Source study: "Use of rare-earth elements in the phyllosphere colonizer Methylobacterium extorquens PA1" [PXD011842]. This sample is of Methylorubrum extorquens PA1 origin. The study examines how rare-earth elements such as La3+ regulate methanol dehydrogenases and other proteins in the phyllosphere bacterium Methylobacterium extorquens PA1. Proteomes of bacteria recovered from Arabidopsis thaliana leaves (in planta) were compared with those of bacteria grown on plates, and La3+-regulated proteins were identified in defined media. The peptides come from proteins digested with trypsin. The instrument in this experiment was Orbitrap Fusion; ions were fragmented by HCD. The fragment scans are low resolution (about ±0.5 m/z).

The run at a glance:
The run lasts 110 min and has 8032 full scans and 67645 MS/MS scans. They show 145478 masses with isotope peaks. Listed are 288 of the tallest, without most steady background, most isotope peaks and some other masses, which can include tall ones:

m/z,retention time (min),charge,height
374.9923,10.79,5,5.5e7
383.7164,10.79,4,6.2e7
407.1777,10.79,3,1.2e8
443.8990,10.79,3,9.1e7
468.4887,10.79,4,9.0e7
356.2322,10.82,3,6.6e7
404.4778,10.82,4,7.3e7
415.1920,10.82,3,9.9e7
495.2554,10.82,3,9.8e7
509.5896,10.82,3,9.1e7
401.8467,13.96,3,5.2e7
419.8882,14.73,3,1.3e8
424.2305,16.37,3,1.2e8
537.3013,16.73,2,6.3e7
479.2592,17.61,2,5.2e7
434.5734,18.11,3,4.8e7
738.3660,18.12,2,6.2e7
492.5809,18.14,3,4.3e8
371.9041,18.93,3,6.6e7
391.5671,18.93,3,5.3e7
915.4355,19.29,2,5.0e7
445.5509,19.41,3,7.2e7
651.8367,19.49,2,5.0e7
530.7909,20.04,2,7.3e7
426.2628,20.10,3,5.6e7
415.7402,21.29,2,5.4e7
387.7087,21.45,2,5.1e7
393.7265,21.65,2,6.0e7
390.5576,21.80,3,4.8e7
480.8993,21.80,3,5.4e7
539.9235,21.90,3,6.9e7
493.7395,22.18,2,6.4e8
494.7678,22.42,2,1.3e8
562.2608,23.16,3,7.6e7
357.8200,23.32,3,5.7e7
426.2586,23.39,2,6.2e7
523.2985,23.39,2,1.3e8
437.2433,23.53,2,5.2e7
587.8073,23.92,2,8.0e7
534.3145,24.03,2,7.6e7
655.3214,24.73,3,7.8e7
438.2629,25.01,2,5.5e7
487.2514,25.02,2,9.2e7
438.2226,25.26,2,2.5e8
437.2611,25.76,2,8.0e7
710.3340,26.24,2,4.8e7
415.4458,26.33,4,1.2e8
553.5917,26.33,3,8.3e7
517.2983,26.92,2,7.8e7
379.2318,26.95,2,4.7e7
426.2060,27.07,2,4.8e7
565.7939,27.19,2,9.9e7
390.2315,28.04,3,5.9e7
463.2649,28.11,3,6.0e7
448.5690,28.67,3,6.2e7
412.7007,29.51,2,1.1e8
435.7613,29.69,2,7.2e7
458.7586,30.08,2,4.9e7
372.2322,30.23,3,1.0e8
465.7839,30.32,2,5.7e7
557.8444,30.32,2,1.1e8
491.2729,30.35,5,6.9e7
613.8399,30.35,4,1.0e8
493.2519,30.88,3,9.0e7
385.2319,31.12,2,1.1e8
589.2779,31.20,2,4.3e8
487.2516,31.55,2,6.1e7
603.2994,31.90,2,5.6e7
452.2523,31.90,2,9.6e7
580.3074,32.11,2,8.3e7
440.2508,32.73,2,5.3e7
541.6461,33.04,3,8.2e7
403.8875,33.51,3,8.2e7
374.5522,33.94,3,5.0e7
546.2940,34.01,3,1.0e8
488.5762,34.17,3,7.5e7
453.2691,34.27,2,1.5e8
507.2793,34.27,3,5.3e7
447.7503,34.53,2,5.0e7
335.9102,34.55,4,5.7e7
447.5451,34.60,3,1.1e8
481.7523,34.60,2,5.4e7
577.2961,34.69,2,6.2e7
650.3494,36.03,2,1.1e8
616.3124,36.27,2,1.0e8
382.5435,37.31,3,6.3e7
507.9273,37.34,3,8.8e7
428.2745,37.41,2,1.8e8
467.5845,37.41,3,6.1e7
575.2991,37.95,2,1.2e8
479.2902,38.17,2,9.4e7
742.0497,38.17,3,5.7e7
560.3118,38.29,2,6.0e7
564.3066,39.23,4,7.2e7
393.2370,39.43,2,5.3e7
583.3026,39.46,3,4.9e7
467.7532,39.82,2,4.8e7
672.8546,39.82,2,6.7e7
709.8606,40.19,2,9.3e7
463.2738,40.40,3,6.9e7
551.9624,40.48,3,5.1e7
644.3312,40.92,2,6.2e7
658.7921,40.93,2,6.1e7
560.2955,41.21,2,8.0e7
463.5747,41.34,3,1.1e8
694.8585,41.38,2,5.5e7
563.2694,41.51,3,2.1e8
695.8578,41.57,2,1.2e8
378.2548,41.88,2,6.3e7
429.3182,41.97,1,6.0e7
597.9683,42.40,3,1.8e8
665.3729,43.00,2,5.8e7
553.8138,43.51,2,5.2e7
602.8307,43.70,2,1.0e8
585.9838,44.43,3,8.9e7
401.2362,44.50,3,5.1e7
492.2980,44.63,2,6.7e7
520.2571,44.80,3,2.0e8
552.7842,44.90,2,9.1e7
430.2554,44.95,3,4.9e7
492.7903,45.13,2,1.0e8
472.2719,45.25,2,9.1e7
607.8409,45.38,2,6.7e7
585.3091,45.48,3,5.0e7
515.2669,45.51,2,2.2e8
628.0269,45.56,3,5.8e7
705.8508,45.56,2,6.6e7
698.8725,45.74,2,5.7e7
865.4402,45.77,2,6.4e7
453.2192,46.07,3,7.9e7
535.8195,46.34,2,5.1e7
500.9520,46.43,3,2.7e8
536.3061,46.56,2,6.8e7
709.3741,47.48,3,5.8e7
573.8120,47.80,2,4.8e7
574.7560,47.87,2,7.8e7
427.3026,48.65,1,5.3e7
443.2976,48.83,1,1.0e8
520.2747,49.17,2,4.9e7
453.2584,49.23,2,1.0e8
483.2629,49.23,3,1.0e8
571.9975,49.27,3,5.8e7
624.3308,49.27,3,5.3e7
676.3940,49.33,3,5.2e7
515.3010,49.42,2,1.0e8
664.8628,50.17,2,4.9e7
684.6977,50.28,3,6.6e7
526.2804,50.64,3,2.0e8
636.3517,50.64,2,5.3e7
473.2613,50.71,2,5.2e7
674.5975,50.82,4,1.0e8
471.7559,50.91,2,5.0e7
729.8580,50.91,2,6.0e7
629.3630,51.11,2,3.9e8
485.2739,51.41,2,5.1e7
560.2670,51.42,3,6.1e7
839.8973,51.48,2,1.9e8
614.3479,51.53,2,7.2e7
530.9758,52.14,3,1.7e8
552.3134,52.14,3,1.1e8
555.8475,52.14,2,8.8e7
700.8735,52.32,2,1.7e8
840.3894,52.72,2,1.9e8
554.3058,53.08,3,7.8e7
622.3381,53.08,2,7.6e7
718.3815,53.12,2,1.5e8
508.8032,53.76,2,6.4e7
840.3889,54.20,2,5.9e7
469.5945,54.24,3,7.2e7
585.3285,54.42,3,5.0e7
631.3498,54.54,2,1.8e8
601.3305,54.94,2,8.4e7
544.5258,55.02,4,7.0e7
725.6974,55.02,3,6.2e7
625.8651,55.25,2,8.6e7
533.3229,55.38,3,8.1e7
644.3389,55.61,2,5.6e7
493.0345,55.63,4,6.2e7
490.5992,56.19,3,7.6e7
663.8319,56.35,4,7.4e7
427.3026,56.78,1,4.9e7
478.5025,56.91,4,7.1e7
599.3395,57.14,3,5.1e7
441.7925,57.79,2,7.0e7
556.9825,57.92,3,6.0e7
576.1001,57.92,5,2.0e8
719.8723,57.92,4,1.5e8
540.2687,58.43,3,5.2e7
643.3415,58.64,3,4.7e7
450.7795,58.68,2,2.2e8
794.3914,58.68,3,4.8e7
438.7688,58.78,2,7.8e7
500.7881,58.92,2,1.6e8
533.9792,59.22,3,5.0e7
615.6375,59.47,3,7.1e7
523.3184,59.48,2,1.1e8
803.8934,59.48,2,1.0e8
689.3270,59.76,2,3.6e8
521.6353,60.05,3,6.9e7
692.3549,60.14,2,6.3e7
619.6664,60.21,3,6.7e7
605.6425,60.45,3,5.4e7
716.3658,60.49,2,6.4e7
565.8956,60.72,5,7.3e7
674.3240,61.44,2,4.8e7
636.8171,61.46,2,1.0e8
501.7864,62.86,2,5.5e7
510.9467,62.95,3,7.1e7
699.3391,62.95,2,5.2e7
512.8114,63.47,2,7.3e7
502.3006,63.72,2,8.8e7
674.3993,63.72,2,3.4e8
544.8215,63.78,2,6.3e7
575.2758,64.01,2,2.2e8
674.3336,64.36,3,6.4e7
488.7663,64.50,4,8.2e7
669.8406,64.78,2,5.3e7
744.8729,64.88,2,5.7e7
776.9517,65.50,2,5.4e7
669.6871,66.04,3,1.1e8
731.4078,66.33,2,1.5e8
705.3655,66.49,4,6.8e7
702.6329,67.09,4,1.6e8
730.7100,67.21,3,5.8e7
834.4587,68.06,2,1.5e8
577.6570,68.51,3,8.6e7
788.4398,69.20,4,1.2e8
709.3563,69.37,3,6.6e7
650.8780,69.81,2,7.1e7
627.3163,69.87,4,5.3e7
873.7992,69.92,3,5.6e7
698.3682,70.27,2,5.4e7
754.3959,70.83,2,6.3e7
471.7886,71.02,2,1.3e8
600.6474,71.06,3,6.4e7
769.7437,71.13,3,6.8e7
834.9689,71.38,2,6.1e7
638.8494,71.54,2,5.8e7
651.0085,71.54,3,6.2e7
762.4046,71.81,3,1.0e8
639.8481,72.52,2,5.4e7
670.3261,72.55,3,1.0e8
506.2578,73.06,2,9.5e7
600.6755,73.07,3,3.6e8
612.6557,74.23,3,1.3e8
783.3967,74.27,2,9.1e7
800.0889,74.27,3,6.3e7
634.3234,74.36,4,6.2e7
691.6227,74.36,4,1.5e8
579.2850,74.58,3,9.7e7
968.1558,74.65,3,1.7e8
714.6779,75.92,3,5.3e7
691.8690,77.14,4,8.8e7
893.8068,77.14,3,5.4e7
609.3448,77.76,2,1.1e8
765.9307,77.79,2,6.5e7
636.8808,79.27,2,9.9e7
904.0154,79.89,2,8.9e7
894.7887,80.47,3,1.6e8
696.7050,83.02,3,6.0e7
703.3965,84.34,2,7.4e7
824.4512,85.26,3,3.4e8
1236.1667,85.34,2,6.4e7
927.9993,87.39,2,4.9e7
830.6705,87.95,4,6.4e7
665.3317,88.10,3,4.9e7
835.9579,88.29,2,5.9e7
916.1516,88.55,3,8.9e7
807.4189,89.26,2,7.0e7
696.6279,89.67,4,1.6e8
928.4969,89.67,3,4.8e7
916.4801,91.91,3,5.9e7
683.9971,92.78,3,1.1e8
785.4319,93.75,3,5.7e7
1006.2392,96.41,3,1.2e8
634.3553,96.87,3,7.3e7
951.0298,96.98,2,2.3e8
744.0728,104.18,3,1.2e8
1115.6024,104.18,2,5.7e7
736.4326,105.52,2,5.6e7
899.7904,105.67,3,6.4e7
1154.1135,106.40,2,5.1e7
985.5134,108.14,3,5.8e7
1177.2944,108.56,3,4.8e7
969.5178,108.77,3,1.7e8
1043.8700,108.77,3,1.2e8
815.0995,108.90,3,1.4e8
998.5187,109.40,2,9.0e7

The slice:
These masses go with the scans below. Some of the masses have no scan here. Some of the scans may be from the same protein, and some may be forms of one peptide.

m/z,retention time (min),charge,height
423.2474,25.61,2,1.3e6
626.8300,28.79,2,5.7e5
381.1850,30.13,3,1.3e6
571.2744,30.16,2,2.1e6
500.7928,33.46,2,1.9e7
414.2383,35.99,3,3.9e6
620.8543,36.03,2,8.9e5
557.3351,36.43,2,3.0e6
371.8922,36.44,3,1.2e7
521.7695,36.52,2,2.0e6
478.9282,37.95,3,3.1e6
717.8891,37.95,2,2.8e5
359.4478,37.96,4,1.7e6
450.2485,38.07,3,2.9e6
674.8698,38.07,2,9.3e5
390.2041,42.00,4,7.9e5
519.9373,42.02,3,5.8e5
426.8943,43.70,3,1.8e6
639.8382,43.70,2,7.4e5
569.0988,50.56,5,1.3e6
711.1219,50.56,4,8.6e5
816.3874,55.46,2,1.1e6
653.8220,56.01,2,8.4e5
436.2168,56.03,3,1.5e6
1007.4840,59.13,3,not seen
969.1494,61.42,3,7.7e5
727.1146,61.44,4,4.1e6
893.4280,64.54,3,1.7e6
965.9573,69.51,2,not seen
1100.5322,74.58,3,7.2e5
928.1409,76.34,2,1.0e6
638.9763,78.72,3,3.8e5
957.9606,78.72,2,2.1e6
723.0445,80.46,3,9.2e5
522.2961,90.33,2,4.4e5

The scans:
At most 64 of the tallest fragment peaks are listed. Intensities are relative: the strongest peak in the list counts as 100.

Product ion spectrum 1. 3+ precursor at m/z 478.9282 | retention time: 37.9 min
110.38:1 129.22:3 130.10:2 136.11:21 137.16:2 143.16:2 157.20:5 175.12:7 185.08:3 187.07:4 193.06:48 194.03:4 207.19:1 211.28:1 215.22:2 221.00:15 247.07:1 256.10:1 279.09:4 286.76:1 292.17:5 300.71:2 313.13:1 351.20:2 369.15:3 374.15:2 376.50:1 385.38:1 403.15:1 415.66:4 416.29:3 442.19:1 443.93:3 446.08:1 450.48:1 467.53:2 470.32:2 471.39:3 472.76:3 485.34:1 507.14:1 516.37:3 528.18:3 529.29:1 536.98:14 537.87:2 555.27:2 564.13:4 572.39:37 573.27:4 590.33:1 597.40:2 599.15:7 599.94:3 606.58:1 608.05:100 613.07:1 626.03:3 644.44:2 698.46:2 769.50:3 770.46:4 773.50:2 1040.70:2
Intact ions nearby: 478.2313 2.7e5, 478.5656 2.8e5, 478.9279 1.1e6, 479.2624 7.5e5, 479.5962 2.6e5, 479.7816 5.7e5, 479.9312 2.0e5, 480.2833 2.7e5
Fragment ions: 175.12 = y(1) +R, 572.39 = y(4) +LKR, 415.66 = y(6)^2+ +EE, 536.98 = y(8)^2+ +LE, 608.05 = y(10)^2+ +AA, 221.00 = b(2) +GY, 292.17 = b(3) +A, 555.27 = y(4)-NH3, 471.39 = y(7)-H2O^2+, 193.06 = a(2), 136.11 = imm(Y), 573.27 = y(4) 13C
Plausible peptides:
  GYAALEEELKRR, probability 99%

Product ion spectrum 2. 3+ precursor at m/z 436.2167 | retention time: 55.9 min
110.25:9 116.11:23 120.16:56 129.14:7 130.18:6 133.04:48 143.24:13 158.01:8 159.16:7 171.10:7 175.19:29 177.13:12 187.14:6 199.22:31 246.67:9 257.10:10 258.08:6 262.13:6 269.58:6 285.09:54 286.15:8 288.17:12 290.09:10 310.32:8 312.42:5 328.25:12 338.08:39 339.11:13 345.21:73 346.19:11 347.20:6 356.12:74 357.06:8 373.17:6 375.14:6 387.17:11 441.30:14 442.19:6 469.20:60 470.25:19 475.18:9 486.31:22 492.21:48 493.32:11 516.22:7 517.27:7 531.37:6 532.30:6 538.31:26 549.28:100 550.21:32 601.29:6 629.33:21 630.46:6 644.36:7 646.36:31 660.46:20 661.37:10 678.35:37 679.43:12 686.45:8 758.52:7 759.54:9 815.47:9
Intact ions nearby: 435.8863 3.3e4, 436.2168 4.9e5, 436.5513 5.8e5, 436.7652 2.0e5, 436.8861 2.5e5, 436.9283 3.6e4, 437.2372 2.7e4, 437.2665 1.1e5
Fragment ions: 175.19 = y(1) +R, 288.17 = y(2) +I, 345.21 = y(3) +G, 492.21 = y(4) +F, 246.67 = y(4)^2+, 549.28 = y(5) +G, 678.35 = y(6) +E, 285.09 = b(2) +HF, 143.24 = b(2)^2+, 356.12 = b(3) +A, 469.20 = b(4) +L, 629.33 = b(5) +C[Carbamidomethyl], 532.30 = y(5)-NH3, 338.08 = b(3)-H2O, 257.10 = a(2), 328.25 = y(3)-NH3 or a(3), 120.16 = imm(F), 357.06 = b(3) 13C, 470.25 = b(4) 13C, 493.32 = y(4) 13C, 550.21 = y(5) 13C, 630.46 = b(5) 13C, 679.43 = y(6) 13C
Plausible peptides:
  HFALC[Carbamidomethyl]EGFGIR, probability 99%

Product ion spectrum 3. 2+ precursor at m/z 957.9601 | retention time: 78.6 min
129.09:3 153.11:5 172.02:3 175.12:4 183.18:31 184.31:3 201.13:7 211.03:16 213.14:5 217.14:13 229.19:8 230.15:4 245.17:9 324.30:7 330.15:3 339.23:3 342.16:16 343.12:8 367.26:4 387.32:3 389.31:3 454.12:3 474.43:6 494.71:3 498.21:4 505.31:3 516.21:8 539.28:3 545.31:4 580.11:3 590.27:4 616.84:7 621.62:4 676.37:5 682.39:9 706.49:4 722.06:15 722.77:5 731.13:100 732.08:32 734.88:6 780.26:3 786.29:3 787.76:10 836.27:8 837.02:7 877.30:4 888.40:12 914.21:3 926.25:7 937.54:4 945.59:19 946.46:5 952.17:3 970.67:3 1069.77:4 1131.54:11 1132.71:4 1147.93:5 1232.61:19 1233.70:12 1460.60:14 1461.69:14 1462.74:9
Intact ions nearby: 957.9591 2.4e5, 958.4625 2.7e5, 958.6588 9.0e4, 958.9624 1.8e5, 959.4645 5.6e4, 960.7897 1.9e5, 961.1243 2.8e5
Fragment ions: 175.12 = y(1) +R, 474.43 = y(4) +AVE, 545.31 = y(5) +A, 676.37 = y(6) +M, 888.40 = y(8) +PD, 945.59 = y(9) +G, 1131.54 = y(11) +GE, 1232.61 = y(12) +T, 616.84 = y(12)^2+, 682.39 = y(13)^2+ +M, 1460.60 = y(14) +P, 731.13 = y(14)^2+, 787.76 = y(15)^2+ +I, 245.17 = b(2) +MI, 342.16 = b(3) +P, 722.06 = y(14)-H2O^2+, 324.30 = b(3)-H2O, 217.14 = a(2), 946.46 = y(9) 13C, 1132.71 = y(11) 13C, 1233.70 = y(12) 13C, 1461.69 = y(14) 13C
Plausible peptides:
  MIPIPMTGEGPDMAAVER, probability 99%

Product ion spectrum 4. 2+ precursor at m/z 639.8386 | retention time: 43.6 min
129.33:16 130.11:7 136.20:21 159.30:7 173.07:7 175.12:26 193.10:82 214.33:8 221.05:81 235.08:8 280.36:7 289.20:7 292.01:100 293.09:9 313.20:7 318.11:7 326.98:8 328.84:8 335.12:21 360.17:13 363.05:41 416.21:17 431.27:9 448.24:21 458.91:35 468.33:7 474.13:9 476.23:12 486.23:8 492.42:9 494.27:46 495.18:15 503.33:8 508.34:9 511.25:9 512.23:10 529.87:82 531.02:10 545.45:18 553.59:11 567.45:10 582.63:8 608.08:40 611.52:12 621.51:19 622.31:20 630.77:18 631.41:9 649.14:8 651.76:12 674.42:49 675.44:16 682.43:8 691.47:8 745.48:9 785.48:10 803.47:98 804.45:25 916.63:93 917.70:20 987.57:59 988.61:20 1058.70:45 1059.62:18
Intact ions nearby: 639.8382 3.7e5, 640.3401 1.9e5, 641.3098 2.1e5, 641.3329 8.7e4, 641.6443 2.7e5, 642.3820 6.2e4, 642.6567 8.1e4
Relative to scan 1, the neutral mass is about 156.10 Da lighter. Shared peaks include scan 1's b(2), b(3) and y(1). Shifted by that mass, divided by the ion's charge: scan 1's y(4) to 416.21 (y(3) here), y(8)^2+ to 458.91 (y(7)^2+ here), y(10)^2+ to 529.87 (y(9)^2+ here).
Fragment ions: 175.12 = y(1) +R, 416.21 = y(3) +LK, 545.45 = y(4) +E, 674.42 = y(5) +E, 803.47 = y(6) +E, 916.63 = y(7) +L, 458.91 = y(7)^2+, 987.57 = y(8) +A, 494.27 = y(8)^2+, 1058.70 = y(9) +A, 529.87 = y(9)^2+, 611.52 = y(10)^2+ +Y, 221.05 = b(2) +GY, 292.01 = b(3) +A, 363.05 = b(4) +A, 476.23 = b(5) +L, 328.84 = y(5)-H2O^2+, 785.48 = y(6)-H2O, 193.10 = a(2), 335.12 = a(4), 630.77 = parent-H2O^2+, 136.20 = imm(Y), 675.44 = y(5) 13C, 804.45 = y(6) 13C, 917.70 = y(7) 13C, 988.61 = y(8) 13C, 1059.62 = y(9) 13C
Plausible peptides:
  GYAALEEELKR, probability 99%

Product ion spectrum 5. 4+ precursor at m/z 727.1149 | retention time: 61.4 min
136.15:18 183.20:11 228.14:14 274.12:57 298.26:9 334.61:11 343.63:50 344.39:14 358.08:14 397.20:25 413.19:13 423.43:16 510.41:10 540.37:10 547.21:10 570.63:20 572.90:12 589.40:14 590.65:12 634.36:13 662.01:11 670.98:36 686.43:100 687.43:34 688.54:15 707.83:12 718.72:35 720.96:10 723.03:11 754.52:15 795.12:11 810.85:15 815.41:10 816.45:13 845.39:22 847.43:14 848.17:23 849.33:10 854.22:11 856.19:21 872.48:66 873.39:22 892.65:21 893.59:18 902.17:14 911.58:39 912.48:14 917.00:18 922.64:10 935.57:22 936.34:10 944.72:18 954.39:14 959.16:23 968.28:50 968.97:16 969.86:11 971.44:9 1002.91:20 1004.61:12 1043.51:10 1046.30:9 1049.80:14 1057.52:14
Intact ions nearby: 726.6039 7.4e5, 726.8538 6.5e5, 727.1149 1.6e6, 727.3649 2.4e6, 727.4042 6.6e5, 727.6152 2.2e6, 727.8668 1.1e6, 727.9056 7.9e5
Fragment ions: 274.12 = y(2) +VR, 589.40 = y(5) +EAD, 686.43 = y(6) +P, 343.63 = y(6)^2+, 815.41 = y(7) +E, 872.48 = y(8) +G, 971.44 = y(9) +V, 228.14 = b(2) +VK, 1043.51 = b(9), 847.43 = b(14)^2+, 911.58 = b(15)^2+ +Q, 968.28 = b(16)^2+ +L, 1046.30 = b(18)^2+ +VG, 959.16 = b(16)-H2O^2+, 136.15 = imm(Y), 687.43 = y(6) 13C, 873.39 = y(8) 13C
Plausible peptides:
  VKLLDEDTEEEKTYQLVGEPEADVR, probability 99%

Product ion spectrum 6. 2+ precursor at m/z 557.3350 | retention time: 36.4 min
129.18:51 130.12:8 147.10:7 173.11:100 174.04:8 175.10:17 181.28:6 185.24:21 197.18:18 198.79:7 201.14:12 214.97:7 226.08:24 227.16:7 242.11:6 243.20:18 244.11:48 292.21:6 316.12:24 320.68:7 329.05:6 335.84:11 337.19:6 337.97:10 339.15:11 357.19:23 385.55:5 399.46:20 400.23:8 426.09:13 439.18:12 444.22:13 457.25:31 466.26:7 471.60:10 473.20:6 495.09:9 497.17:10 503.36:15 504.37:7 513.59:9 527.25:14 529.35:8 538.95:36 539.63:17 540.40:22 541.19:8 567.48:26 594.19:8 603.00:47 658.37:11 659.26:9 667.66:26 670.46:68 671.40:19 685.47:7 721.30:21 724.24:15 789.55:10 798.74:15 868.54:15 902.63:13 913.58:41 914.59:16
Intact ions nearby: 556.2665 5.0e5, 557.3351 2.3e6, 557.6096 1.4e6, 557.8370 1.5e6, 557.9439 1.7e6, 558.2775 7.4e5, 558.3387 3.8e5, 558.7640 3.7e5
Fragment ions: 175.10 = y(1) +R, 670.46 = y(6), 335.84 = y(6)^2+, 913.58 = y(8) +DK, 457.25 = y(8)^2+, 201.14 = b(2) +SI, 316.12 = b(3) +D, 444.22 = b(4) +K, 868.54 = b(8), 173.11 = a(2), 529.35 = a(5), 540.40 = b(5)-NH3 or y(5)-NH3, 671.40 = y(6) 13C, 914.59 = y(8) 13C
Plausible peptides:
  SIDKLPITAR, probability 98%

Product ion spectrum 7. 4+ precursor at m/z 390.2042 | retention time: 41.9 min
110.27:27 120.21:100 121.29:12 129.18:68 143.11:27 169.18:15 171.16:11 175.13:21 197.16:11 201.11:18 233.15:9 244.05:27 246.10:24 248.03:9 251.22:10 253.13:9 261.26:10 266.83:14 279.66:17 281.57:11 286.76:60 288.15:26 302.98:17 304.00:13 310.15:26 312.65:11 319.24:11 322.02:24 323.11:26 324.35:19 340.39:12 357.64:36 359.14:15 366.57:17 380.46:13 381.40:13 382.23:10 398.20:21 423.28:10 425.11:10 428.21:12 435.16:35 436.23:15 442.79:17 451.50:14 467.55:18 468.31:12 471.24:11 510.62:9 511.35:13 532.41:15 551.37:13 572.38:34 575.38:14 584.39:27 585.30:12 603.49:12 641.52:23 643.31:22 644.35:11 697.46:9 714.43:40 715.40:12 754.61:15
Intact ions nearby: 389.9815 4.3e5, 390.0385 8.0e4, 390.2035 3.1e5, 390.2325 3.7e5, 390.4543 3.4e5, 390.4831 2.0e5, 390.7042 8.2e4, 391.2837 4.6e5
Fragment ions: 175.13 = y(1) +R, 435.16 = y(3) +ME, 572.38 = y(4) +H, 286.76 = y(4)^2+, 643.31 = y(5) +A, 714.43 = y(6) +A, 442.79 = y(8)^2+ +GI, 261.26 = b(2) +FL, 532.41 = b(4) +RD, 266.83 = b(4)^2+, 233.15 = a(2), 110.27 = imm(H), 120.21 = imm(F), 644.35 = y(5) 13C, 715.40 = y(6) 13C
Plausible peptides:
  FLRDAAGIAAHMER, probability 99%

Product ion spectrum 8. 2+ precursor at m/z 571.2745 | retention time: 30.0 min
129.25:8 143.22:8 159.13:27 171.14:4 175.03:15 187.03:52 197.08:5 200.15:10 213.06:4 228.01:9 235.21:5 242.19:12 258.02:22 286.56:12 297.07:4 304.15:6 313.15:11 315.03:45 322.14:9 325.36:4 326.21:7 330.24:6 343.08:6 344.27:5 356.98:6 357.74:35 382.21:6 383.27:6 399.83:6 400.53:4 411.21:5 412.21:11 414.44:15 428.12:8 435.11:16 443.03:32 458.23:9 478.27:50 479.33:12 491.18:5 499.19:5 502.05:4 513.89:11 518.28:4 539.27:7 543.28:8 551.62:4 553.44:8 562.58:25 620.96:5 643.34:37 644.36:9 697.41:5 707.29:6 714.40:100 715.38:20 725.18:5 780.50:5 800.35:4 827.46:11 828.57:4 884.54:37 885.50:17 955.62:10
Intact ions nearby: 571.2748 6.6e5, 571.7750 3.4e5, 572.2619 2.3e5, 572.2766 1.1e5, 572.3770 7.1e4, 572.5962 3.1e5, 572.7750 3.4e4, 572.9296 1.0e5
Relative to scan 7, this peptide measures about 416.25 Da lighter. Shared peaks include scan 7's y(1), y(3), y(5), y(6) and y(8)^2+.
Fragment ions: 175.03 = y(1) +R, 304.15 = y(2) +E, 435.11 = y(3) +M, 643.34 = y(5) +AH, 322.14 = y(5)^2+, 714.40 = y(6) +A, 357.74 = y(6)^2+, 827.46 = y(7) +I, 414.44 = y(7)^2+, 884.54 = y(8) +G, 443.03 = y(8)^2+, 955.62 = y(9) +A, 478.27 = y(9)^2+, 513.89 = y(10)^2+ +A, 187.03 = b(2) +DA, 258.02 = b(3) +A, 315.03 = b(4) +G, 428.12 = b(5) +I, 499.19 = b(6) +A, 707.29 = b(8) +AH, 313.15 = y(5)-H2O^2+, 697.41 = y(6)-NH3, 297.07 = b(4)-H2O, 159.13 = a(2), 562.58 = parent-H2O^2+, 644.36 = y(5) 13C, 715.38 = y(6) 13C, 828.57 = y(7) 13C, 885.50 = y(8) 13C
Plausible peptides:
  DAAGIAAHMER, probability 99%

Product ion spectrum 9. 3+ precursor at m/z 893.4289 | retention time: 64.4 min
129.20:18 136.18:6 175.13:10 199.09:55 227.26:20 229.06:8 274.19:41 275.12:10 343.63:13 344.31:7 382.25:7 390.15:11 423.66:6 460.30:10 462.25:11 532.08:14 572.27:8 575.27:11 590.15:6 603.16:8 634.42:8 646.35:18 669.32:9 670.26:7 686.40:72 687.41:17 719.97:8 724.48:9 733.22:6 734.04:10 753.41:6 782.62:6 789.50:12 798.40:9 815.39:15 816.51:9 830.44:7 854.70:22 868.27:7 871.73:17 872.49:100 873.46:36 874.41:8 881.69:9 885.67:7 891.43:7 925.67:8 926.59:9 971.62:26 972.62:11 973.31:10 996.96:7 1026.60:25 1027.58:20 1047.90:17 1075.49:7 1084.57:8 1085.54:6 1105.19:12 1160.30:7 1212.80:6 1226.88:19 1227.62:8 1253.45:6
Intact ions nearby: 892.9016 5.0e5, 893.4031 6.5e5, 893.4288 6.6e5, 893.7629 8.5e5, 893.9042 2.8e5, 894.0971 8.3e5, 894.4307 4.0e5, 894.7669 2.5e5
Against scan 5, this peptide measures about 227.17 Da lighter. Shared peaks include that scan's y(2), y(6), y(7), y(8) and y(9). Moved by the same mass, divided by the ion's charge: that scan's b(14)^2+ to 734.04 (b(12)^2+ here), b(16)^2+ to 854.70 (b(14)^2+ here).
Fragment ions: 175.13 = y(1) +R, 274.19 = y(2) +V, 460.30 = y(4) +AD, 686.40 = y(6) +PE, 815.39 = y(7) +E, 872.49 = y(8) +G, 971.62 = y(9) +V, 1084.57 = y(10) +L, 1212.80 = y(11) +Q, 1226.88 = y(21)^2+, 227.26 = b(2) +LL, 734.04 = b(12)^2+, 854.70 = b(14)^2+ +QL, 572.27 = y(5)-NH3, 1160.30 = y(20)-H2O^2+, 199.09 = a(2), 669.32 = b(6)-H2O or y(6)-NH3, 136.18 = imm(Y), 873.46 = y(8) 13C, 972.62 = y(9) 13C, 1085.54 = y(10) 13C
Plausible peptides:
  LLDEDTEEEKTYQLVGEPEADVR, probability 99%

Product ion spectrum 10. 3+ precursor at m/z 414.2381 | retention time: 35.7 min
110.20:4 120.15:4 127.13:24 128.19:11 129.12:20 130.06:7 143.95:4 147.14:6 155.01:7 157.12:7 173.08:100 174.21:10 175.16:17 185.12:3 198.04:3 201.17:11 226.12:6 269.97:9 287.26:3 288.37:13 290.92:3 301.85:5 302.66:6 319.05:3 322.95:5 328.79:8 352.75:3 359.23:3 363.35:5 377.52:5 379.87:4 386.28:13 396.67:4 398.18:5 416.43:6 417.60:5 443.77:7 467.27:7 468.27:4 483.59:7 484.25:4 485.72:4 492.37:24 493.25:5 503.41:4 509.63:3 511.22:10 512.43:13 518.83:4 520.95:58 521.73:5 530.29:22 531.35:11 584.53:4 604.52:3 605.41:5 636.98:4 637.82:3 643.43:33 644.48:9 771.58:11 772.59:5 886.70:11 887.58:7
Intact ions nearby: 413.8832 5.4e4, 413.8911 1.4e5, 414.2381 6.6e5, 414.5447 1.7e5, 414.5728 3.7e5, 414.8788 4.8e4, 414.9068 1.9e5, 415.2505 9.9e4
Fragment ions: 175.16 = y(1) +R, 288.37 = y(2) +L, 416.43 = y(3) +Q, 530.29 = y(4) +N, 643.43 = y(5) +L, 771.58 = y(6) +K, 386.28 = y(6)^2+, 886.70 = y(7) +D, 443.77 = y(7)^2+, 492.37 = y(8)^2+ +P, 328.79 = y(8)^3+, 520.95 = y(9)^2+ +G, 201.17 = b(2) +SI, 157.12 = y(1)-H2O, 173.08 = a(2), 644.48 = y(5) 13C, 772.59 = y(6) 13C, 887.58 = y(7) 13C
Plausible peptides:
  SIGPDKLNQLR, probability 99%

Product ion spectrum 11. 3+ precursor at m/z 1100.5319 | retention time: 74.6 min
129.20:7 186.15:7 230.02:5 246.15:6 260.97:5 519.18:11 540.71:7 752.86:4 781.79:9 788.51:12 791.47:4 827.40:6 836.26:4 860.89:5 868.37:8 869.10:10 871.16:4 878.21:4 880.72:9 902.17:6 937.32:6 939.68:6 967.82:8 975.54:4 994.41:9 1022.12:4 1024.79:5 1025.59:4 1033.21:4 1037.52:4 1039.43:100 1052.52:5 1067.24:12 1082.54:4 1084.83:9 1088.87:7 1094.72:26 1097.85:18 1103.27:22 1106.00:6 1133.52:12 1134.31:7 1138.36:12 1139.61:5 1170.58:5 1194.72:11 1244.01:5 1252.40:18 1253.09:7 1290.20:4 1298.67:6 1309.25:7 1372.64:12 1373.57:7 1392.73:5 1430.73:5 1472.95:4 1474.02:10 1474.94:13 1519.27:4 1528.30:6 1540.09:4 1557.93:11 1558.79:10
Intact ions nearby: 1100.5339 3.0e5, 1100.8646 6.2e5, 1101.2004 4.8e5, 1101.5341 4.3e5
Fragment ions: 246.15 = y(2) +AR, 519.18 = y(5) +GTD, 788.51 = y(15)^2+, 880.72 = y(17)^2+ +AL, 1067.24 = y(20)^2+ +EML, 1138.36 = y(22)^2+ +AA, 1194.72 = y(23)^2+ +L, 1252.40 = y(24)^2+ +D, 1372.64 = y(26)^2+ +QL, 1474.02 = y(28)^2+ +SD, 1557.93 = y(30)^2+ +PA, 186.15 = b(2) +GK, 1133.52 = y(11)-H2O, 1094.72 = parent-H2O^3+
Plausible peptides:
  GKPASDQLDLAAEMLALPGNRDTTAEDGTDAR, probability 90%

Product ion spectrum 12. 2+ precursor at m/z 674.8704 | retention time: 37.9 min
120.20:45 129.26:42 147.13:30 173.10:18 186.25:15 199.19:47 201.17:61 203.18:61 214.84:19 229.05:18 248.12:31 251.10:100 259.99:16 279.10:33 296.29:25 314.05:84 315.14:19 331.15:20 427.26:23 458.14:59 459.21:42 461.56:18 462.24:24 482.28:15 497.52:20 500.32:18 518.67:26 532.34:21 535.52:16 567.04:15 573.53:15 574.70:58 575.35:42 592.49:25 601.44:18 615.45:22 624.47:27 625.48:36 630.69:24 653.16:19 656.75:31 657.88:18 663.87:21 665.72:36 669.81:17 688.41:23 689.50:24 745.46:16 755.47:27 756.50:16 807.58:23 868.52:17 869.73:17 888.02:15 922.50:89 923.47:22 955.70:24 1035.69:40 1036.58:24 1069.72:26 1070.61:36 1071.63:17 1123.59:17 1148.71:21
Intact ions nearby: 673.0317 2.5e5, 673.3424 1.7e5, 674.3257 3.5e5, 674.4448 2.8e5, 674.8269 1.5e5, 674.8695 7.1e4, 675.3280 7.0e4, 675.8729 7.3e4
Fragment ions: 147.13 = y(1) +K, 807.58 = y(8), 922.50 = y(9) +D, 1035.69 = y(10) +I, 1148.71 = y(11) +I, 574.70 = y(11)^2+, 201.17 = b(2) +AE, 314.05 = b(3) +I, 427.26 = b(4) +I, 129.26 = y(1)-H2O, 601.44 = y(6)-H2O, 688.41 = y(7)-H2O, 296.29 = b(3)-H2O, 173.10 = a(2), 665.72 = parent-H2O^2+, 923.47 = y(9) 13C, 1036.58 = y(10) 13C
Plausible peptides:
  AEIIDTSKLSGSK, probability 90%

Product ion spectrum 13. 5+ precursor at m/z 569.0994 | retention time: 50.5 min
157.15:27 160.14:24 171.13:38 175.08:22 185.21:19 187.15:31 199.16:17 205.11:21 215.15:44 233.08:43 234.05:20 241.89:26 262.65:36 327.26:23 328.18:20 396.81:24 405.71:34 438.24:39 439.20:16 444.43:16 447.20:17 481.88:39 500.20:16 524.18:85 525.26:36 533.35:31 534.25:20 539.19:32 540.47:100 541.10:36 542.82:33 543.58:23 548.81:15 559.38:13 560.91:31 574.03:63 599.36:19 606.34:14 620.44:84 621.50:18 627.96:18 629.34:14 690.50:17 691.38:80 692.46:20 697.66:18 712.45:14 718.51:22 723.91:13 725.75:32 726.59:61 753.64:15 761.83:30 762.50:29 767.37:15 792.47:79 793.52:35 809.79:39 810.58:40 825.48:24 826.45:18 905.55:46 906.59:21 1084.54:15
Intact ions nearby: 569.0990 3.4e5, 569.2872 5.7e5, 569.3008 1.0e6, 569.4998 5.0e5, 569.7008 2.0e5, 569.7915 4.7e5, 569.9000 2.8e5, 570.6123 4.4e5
Fragment ions: 175.08 = y(1) +R, 524.18 = y(4) +PHD, 262.65 = y(4)^2+, 767.37 = y(6) +KD, 1084.54 = y(9) +PYG, 542.82 = y(9)^2+, 761.83 = y(14)^2+, 809.79 = y(15)^2+ +P, 540.47 = y(15)^3+, 574.03 = y(16)^3+ +T, 199.16 = b(2) +VV, 327.26 = b(3) +Q, 825.48 = b(9), 157.15 = y(1)-H2O, 171.13 = a(2), 525.26 = y(4) 13C
Plausible peptides:
  VVQLAGEAGIALTPAGATHPYGKDPHDR, probability 90%

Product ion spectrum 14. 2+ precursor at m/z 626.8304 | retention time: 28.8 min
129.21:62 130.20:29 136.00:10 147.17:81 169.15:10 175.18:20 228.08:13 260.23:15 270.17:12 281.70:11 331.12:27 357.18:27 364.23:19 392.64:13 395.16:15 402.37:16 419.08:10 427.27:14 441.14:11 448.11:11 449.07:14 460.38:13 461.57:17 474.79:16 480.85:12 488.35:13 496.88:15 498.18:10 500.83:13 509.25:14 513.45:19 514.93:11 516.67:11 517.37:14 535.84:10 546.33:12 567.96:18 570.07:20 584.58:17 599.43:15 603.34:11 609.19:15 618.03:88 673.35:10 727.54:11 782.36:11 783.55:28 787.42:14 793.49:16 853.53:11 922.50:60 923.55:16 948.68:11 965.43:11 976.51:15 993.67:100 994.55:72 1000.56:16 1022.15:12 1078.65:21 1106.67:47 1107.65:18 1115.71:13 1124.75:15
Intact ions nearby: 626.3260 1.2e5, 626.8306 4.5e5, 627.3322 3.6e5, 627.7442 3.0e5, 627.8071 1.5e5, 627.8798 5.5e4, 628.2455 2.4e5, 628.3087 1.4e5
Fragment ions: 460.38 = y(4), 1078.65 = y(9), 175.18 = b(2) +SS, 793.49 = b(7), 922.50 = b(8) +E, 993.67 = b(9) +A, 1106.67 = b(10) +L, 129.21 = y(1)-H2O, 270.17 = b(3)-H2O, 427.27 = b(4)-NH3, 976.51 = b(9)-NH3, 147.17 = y(1) or a(2), 260.23 = a(3) or y(2), 618.03 = parent-H2O^2+, 923.55 = b(8) 13C, 994.55 = b(9) 13C, 1107.65 = b(10) 13C
Plausible peptides:
  SSLRGEYEALK, probability 99%

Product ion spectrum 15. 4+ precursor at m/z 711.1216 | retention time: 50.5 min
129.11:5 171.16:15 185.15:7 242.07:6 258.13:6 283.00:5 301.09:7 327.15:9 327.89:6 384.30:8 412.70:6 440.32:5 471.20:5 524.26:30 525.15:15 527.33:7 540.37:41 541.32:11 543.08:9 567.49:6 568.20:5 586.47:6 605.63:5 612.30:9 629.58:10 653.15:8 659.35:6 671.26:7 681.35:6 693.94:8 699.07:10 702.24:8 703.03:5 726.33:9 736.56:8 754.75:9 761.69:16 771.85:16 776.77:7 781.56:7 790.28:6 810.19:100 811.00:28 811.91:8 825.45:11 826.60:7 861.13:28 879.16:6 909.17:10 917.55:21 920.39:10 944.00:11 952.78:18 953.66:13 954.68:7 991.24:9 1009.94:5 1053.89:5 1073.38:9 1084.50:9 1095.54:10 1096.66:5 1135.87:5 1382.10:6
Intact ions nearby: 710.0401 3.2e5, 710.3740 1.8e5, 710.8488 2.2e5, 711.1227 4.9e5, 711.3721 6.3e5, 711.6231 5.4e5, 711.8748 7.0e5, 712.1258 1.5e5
Same neutral mass as scan 13, in a different charge state and at about the same time. The peaks in common include scan 13's b(3), b(9), y(4), y(9), y(9)^2+, y(14)^2+, y(15)^2+ and y(15)^3+.
Fragment ions: 524.26 = y(4), 384.30 = y(6)^2+ +KD, 412.70 = y(7)^2+ +G, 1084.50 = y(9) +PY, 543.08 = y(9)^2+, 726.33 = y(13)^2+, 761.69 = y(14)^2+ +A, 810.19 = y(15)^2+ +P, 540.37 = y(15)^3+, 952.78 = y(18)^2+ +ALT, 1073.38 = y(21)^2+ +AGI, 327.15 = b(3) +VVQ, 440.32 = b(4) +L, 825.45 = b(9), 920.39 = b(10)-H2O, 171.16 = a(2), 826.60 = b(9) 13C
Plausible peptides:
  VVQLAGEAGIALTPAGATHPYGKDPHDR, probability 99%

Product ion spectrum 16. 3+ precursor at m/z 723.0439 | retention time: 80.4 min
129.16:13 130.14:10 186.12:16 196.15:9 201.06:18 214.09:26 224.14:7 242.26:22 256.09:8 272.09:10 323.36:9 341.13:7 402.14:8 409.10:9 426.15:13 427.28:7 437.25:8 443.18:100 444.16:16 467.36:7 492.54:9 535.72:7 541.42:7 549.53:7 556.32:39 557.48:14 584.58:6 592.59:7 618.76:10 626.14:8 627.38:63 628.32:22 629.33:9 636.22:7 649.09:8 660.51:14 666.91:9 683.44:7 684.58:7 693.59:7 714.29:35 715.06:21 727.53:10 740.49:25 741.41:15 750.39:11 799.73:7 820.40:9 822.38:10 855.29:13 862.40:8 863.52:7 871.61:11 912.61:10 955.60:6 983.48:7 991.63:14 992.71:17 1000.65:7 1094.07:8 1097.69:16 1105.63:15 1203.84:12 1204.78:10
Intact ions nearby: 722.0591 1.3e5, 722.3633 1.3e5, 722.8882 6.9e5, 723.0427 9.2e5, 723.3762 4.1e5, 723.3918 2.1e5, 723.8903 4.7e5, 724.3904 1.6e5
Fragment ions: 443.18 = y(4), 627.38 = y(6) +AL, 740.49 = y(7) +L, 871.61 = y(8) +M, 1000.65 = y(9) +E, 991.63 = y(19)^2+, 186.12 = b(2) +GK, 912.61 = b(9), 584.58 = b(12)^2+ +LAA, 649.09 = b(13)^2+ +E, 714.29 = b(14)^2+ +M, 272.09 = y(2)-NH3, 426.15 = y(4)-NH3, 983.48 = y(9)-NH3, 556.32 = y(5) or b(6), 444.16 = y(4) 13C, 741.41 = y(7) 13C
Plausible peptides:
  GKPASDQLDLAAEMLALPGNR, probability 99%

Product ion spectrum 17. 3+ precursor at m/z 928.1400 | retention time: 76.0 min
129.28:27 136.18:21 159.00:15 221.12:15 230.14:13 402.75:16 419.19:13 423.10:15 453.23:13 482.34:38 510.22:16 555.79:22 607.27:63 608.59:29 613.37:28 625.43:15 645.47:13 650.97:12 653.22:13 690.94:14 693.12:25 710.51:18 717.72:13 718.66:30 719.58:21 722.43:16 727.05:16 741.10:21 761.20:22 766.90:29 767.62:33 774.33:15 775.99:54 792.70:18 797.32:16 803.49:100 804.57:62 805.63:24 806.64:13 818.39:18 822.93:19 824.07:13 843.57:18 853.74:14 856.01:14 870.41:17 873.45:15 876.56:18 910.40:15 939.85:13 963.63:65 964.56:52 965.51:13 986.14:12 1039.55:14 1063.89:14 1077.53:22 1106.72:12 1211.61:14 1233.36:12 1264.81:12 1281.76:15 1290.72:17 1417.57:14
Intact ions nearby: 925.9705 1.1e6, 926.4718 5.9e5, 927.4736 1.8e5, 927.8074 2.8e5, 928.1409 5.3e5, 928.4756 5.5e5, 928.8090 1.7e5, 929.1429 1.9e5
Fragment ions: 453.23 = y(3) +YDR, 510.22 = y(4) +G, 607.27 = y(5) +P, 803.49 = y(7) +PV, 963.63 = y(8) +C[Carbamidomethyl], 482.34 = y(8)^2+, 1290.72 = y(11) +TIL, 1264.81 = y(23)^2+, 1281.76 = b(13), 797.32 = b(16)^2+ +PIT, 853.74 = b(17)^2+ +I, 910.40 = b(18)^2+ +L, 129.28 = a(2), 136.18 = imm(Y), 159.00 = imm(W), 804.57 = y(7) 13C
Plausible peptides:
  GVPGGTGPWSKQEPITILC[Carbamidomethyl]PVPGYDR via the M+1 peak, probability 90%

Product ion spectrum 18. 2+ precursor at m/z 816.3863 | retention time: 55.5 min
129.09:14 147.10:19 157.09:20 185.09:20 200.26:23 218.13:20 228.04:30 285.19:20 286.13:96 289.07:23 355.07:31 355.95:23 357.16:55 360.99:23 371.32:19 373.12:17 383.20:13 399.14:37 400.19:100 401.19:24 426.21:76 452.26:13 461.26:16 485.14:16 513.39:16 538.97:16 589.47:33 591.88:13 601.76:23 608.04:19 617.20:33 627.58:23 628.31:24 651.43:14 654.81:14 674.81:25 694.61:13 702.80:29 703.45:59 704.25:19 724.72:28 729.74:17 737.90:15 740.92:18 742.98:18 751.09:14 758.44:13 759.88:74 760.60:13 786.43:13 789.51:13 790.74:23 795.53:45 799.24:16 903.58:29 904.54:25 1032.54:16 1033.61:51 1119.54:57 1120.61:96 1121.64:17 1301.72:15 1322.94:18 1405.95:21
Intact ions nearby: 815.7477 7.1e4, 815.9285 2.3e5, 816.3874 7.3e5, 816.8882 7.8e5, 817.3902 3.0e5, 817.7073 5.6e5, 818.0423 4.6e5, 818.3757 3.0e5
Fragment ions: 147.10 = y(1) +K, 218.13 = y(2) +A, 289.07 = y(3) +A, 426.21 = y(4) +H, 589.47 = y(5) +Y, 789.51 = y(7) +AE, 903.58 = y(8) +N, 452.26 = y(8)^2+, 1032.54 = y(9) +E, 1119.54 = y(10) +S, 617.20 = y(11)^2+ +L, 702.80 = y(13)^2+ +GD, 228.04 = b(2) +[Carbamyl]-AL, 285.19 = b(3) +G, 400.19 = b(4) +D, 513.39 = b(5) +L, 129.09 = y(1)-H2O, 485.14 = a(5), 200.26 = a(2) or y(2)-H2O, 401.19 = b(4) 13C
Plausible peptides:
  [Carbamyl]-ALGDLSENAEYHAAK, probability 80%

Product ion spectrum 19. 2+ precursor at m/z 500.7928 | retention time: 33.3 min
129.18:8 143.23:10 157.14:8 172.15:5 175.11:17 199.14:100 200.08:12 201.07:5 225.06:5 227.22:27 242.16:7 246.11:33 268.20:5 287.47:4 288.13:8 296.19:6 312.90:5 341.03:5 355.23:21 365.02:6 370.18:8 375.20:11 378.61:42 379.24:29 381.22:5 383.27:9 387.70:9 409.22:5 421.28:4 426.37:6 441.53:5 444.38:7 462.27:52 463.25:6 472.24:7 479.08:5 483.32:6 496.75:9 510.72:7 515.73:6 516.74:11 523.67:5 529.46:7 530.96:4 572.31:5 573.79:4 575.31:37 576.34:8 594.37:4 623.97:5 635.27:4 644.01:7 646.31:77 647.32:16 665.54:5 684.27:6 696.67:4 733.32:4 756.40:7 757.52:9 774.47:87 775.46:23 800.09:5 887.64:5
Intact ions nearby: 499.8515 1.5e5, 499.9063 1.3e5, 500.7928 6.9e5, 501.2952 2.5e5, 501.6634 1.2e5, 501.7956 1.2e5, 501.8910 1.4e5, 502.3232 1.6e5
Fragment ions: 175.11 = y(1) +R, 246.11 = y(2) +A, 375.20 = y(3) +E, 462.27 = y(4) +S, 575.31 = y(5) +I, 288.13 = y(5)^2+, 646.31 = y(6) +A, 774.47 = y(7) +Q, 387.70 = y(7)^2+, 887.64 = y(8) +I, 227.22 = b(2) +II, 355.23 = b(3) +Q, 426.37 = b(4) +A, 157.14 = y(1)-H2O, 756.40 = y(7)-H2O, 409.22 = b(4)-NH3, 199.14 = a(2), 463.25 = y(4) 13C, 576.34 = y(5) 13C, 647.32 = y(6) 13C, 775.46 = y(7) 13C
Plausible peptides:
  IIQAISEAR, probability 99%

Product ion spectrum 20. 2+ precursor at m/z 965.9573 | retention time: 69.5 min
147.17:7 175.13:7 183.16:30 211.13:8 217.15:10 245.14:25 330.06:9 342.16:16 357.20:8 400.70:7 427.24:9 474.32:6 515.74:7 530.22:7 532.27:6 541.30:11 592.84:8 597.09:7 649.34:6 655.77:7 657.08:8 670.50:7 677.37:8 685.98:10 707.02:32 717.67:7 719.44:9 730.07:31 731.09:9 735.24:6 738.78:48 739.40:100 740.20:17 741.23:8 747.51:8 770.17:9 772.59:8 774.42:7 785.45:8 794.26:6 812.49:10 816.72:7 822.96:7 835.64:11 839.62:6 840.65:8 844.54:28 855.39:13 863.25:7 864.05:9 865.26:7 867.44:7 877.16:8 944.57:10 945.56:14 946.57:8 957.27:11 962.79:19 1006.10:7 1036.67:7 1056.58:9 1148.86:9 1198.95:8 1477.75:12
Against scan 3, this peptide measures about 15.99 Da heavier. Recurring here: that scan's b(2), b(3), y(1), y(4) and y(9). Shifted by that mass, divided by the ion's charge: that scan's y(14)^2+ to 738.78.
Fragment ions: 175.13 = y(1) +R, 474.32 = y(4) +AVE, 945.56 = y(9), 738.78 = y(14)^2+, 245.14 = b(2) +MI, 342.16 = b(3) +P, 774.42 = y(7)-NH3, 1056.58 = y(10)-H2O, 730.07 = y(14)-H2O^2+, 217.15 = a(2), 427.24 = a(4), 772.59 = a(7), 957.27 = parent-H2O^2+, 946.57 = y(9) 13C
Plausible peptides:
  MIPIPM[Oxidation]TGEGPDMAAVER, probability 90%

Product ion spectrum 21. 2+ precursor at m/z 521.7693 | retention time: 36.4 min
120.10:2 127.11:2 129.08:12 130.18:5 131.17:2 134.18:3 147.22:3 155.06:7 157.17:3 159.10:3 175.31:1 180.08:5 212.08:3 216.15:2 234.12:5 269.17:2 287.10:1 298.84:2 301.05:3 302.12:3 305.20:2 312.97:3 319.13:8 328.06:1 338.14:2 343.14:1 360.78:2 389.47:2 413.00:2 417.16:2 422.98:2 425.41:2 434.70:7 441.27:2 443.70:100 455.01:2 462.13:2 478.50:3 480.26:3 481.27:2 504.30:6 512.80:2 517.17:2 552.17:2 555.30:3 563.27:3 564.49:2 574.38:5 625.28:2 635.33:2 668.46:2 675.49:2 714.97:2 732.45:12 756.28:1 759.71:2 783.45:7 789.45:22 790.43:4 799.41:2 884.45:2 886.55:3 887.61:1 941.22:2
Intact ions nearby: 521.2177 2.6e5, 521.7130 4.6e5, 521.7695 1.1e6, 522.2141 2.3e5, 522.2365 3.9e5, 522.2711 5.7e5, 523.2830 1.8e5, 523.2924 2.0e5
Fragment ions: 147.22 = y(1) +K, 234.12 = y(2) +S, 574.38 = y(5) +GPW, 732.45 = y(7) +GT, 789.45 = y(8) +G, 886.55 = y(9) +P, 443.70 = y(9)^2+, 157.17 = b(2) +GV, 216.15 = y(2)-H2O, 441.27 = a(6), 129.08 = a(2) or y(1)-H2O, 512.80 = parent-H2O^2+, 159.10 = imm(W), 790.43 = y(8) 13C, 887.61 = y(9) 13C
Plausible peptides:
  GVPGGTGPWSK, probability 99%

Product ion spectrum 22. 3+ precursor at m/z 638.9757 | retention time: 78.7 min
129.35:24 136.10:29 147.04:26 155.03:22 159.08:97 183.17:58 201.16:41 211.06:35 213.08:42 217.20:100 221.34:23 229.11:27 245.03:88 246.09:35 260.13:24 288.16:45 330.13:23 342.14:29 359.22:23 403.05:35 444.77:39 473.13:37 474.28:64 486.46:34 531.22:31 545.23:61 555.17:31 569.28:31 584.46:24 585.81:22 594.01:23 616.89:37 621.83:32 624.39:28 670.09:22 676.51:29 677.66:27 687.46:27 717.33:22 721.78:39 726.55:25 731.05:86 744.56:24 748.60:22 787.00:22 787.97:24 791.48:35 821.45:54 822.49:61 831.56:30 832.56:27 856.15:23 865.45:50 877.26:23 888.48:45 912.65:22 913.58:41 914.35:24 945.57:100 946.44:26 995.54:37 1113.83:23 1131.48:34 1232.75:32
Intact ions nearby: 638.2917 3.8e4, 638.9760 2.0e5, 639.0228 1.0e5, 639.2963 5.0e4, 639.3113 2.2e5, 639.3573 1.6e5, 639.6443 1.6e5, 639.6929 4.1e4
The same neutral mass as scan 3, at another charge and at about the same time. The peaks in common include scan 3's y(5), y(6), y(8), y(9), y(11), y(12), y(12)^2+ and y(14)^2+.
Fragment ions: 403.05 = y(3) +VER, 474.28 = y(4) +A, 545.23 = y(5) +A, 676.51 = y(6) +M, 791.48 = y(7) +D, 888.48 = y(8) +P, 444.77 = y(8)^2+, 945.57 = y(9) +G, 473.13 = y(9)^2+, 1131.48 = y(11) +GE, 1232.75 = y(12) +T, 616.89 = y(12)^2+, 731.05 = y(14)^2+ +PM, 245.03 = b(2) +MI, 342.14 = b(3) +P, 721.78 = b(14)^2+, 217.20 = a(2), 946.44 = y(9) 13C
Plausible peptides:
  MIPIPMTGEGPDMAAVER, probability 99%

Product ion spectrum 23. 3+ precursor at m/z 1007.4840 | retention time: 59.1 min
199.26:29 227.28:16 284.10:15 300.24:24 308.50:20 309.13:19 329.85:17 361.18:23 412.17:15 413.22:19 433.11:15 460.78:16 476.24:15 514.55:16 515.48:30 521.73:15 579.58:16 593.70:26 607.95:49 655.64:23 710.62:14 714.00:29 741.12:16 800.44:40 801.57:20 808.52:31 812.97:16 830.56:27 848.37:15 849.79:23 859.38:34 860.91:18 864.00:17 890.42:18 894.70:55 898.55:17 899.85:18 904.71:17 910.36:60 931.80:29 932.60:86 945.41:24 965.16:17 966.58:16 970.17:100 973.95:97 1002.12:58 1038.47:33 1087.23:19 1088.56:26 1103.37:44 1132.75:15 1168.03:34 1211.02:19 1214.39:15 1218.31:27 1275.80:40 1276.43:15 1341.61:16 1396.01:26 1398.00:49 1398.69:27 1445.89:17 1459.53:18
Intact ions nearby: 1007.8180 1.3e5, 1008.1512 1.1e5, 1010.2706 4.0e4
Compared with scan 9, the neutral mass is about 342.17 Da heavier. Shared peaks include scan 9's b(2). Moved by the same mass, divided by the ion's charge: scan 9's y(8) to 1214.39 (y(11) here), y(21)^2+ to 1398.00 (y(24)^2+ here).
Fragment ions: 361.18 = y(3) +EGR, 579.58 = y(10)^2+, 1214.39 = y(11) +G, 607.95 = y(11)^2+, 714.00 = y(13)^2+ +LV, 859.38 = y(15)^2+ +YQ, 910.36 = y(16)^2+ +T, 973.95 = y(17)^2+ +K, 1038.47 = y(18)^2+ +E, 1103.37 = y(19)^2+ +E, 1168.03 = y(20)^2+ +E, 1218.31 = y(21)^2+ +T, 1275.80 = y(22)^2+ +D, 1398.00 = y(24)^2+ +DE, 970.17 = y(25)^3+ +L, 227.28 = b(2) +LL, 945.41 = b(8), 932.60 = b(16)^2+, 965.16 = y(17)-H2O^2+, 199.26 = a(2)
Plausible peptides:
  LLDEDTEEEKTYQLVGEPEADVREGR, probability 99%

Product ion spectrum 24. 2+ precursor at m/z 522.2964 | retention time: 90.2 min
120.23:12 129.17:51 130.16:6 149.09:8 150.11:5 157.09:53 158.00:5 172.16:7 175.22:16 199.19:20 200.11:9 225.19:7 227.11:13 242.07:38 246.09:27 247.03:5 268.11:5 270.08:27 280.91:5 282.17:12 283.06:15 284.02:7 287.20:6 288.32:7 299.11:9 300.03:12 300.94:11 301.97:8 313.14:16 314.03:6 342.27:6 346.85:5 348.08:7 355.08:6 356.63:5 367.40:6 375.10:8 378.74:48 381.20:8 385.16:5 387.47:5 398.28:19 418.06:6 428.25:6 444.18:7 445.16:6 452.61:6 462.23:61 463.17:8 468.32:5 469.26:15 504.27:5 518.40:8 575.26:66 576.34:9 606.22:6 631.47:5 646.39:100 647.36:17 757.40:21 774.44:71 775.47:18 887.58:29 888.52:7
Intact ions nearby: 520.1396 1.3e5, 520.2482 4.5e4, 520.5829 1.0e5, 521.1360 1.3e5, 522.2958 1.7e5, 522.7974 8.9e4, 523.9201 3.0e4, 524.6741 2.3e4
Compared with scan 19, this peptide measures about 43.01 Da heavier. Recurring here: scan 19's y(2), y(3), y(4), y(5), y(5)^2+, y(6), y(7) and y(8). Shifted by that mass: that scan's b(2) to 270.08, b(3) to 398.28, b(4) to 469.26.
Fragment ions: 175.22 = y(1) +R, 246.09 = y(2) +A, 375.10 = y(3) +E, 462.23 = y(4) +S, 575.26 = y(5) +I, 288.32 = y(5)^2+, 646.39 = y(6) +A, 774.44 = y(7) +Q, 887.58 = y(8) +I, 157.09 = b(1) +[Carbamyl]-I, 270.08 = b(2) +I, 398.28 = b(3) +Q, 469.26 = b(4) +A, 757.40 = y(7)-NH3, 378.74 = y(7)-H2O^2+, 381.20 = b(3)-NH3, 129.17 = a(1), 242.07 = a(2), 463.17 = y(4) 13C, 576.34 = y(5) 13C, 647.36 = y(6) 13C, 775.47 = y(7) 13C, 888.52 = y(8) 13C
Plausible peptides:
  [Carbamyl]-IIQAISEAR, probability 85%

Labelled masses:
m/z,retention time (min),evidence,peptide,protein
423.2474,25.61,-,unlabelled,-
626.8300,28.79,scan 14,SSLRGEYEALK,Aminotransferase class I/II-fold pyridoxal phosphate-dependent enzyme (A0AAX3WJD6)
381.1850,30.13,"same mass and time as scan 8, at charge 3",DAAGIAAHMER,Aminotransferase class I/II-fold pyridoxal phosphate-dependent enzyme (A0AAX3WJD6)
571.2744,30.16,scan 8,DAAGIAAHMER,Aminotransferase class I/II-fold pyridoxal phosphate-dependent enzyme (A0AAX3WJD6)
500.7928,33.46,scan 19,IIQAISEAR,greA
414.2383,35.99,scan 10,SIGPDKLNQLR,Aminotransferase class I/II-fold pyridoxal phosphate-dependent enzyme (A0AAX3WJD6)
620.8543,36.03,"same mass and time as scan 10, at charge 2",SIGPDKLNQLR,Aminotransferase class I/II-fold pyridoxal phosphate-dependent enzyme (A0AAX3WJD6)
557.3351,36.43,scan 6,SIDKLPITAR,greA
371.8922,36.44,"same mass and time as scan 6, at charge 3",SIDKLPITAR,greA
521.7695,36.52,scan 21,GVPGGTGPWSK,Aminotransferase class I/II-fold pyridoxal phosphate-dependent enzyme (A0AAX3WJD6)
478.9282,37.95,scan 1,GYAALEEELKRR,greA
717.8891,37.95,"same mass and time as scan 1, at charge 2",GYAALEEELKRR,greA
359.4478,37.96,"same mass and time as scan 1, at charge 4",GYAALEEELKRR,greA
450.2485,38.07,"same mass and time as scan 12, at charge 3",AEIIDTSKLSGSK,greA
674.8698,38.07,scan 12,AEIIDTSKLSGSK,greA
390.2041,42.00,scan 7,FLRDAAGIAAHMER,Aminotransferase class I/II-fold pyridoxal phosphate-dependent enzyme (A0AAX3WJD6)
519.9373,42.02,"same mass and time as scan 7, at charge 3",FLRDAAGIAAHMER,Aminotransferase class I/II-fold pyridoxal phosphate-dependent enzyme (A0AAX3WJD6)
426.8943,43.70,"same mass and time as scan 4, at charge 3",GYAALEEELKR,greA
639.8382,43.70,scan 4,GYAALEEELKR,greA
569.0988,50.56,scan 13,VVQLAGEAGIALTPAGATHPYGKDPHDR,Aminotransferase class I/II-fold pyridoxal phosphate-dependent enzyme (A0AAX3WJD6)
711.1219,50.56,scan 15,VVQLAGEAGIALTPAGATHPYGKDPHDR,Aminotransferase class I/II-fold pyridoxal phosphate-dependent enzyme (A0AAX3WJD6)
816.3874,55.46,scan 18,[Carbamyl]-ALGDLSENAEYHAAK (uncertain),"greA, if the peptide is right"
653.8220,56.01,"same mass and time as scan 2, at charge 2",HFALC[Carbamidomethyl]EGFGIR,Aminotransferase class I/II-fold pyridoxal phosphate-dependent enzyme (A0AAX3WJD6)
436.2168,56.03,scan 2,HFALC[Carbamidomethyl]EGFGIR,Aminotransferase class I/II-fold pyridoxal phosphate-dependent enzyme (A0AAX3WJD6)
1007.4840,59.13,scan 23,LLDEDTEEEKTYQLVGEPEADVREGR,greA
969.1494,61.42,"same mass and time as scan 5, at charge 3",VKLLDEDTEEEKTYQLVGEPEADVR,greA
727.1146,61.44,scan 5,VKLLDEDTEEEKTYQLVGEPEADVR,greA
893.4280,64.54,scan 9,LLDEDTEEEKTYQLVGEPEADVR,greA
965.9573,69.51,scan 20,MIPIPM[Oxidation]TGEGPDMAAVER,Aminotransferase class I/II-fold pyridoxal phosphate-dependent enzyme (A0AAX3WJD6)
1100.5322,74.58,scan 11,GKPASDQLDLAAEMLALPGNRDTTAEDGTDAR,Aminotransferase class I/II-fold pyridoxal phosphate-dependent enzyme (A0AAX3WJD6)
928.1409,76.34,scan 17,GVPGGTGPWSKQEPITILC[Carbamidomethyl]PVPGYDR via the M+1 peak,Aminotransferase class I/II-fold pyridoxal phosphate-dependent enzyme (A0AAX3WJD6)
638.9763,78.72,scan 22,MIPIPMTGEGPDMAAVER,Aminotransferase class I/II-fold pyridoxal phosphate-dependent enzyme (A0AAX3WJD6)
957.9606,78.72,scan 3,MIPIPMTGEGPDMAAVER,Aminotransferase class I/II-fold pyridoxal phosphate-dependent enzyme (A0AAX3WJD6)
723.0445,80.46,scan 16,GKPASDQLDLAAEMLALPGNR,Aminotransferase class I/II-fold pyridoxal phosphate-dependent enzyme (A0AAX3WJD6)
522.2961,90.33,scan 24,[Carbamyl]-IIQAISEAR,greA

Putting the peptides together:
- Scans 1, 4, 5, 6, 9, 12, 19, 23 and 24: 8 peptides of Transcription elongation factor GreA (greA, A0A1S1P4F8, Methylorubrum extorquens). These scans cover residues 2-23, 31-39, 74-86 and 93-120 of its 160 residues. Scan 18 may belong here too.
- Scans 2, 3, 7, 8, 10, 11, 13, 14, 15, 16, 17, 20, 21 and 22: 11 peptides of Aminotransferase class I/II-fold pyridoxal phosphate-dependent enzyme (KEC54_03685, A0AAX3WJD6, Methylorubrum extorquens). These scans cover residues 17-27, 38-69, 117-171, 286-296, 300-313 and 362-389 of its 425 residues.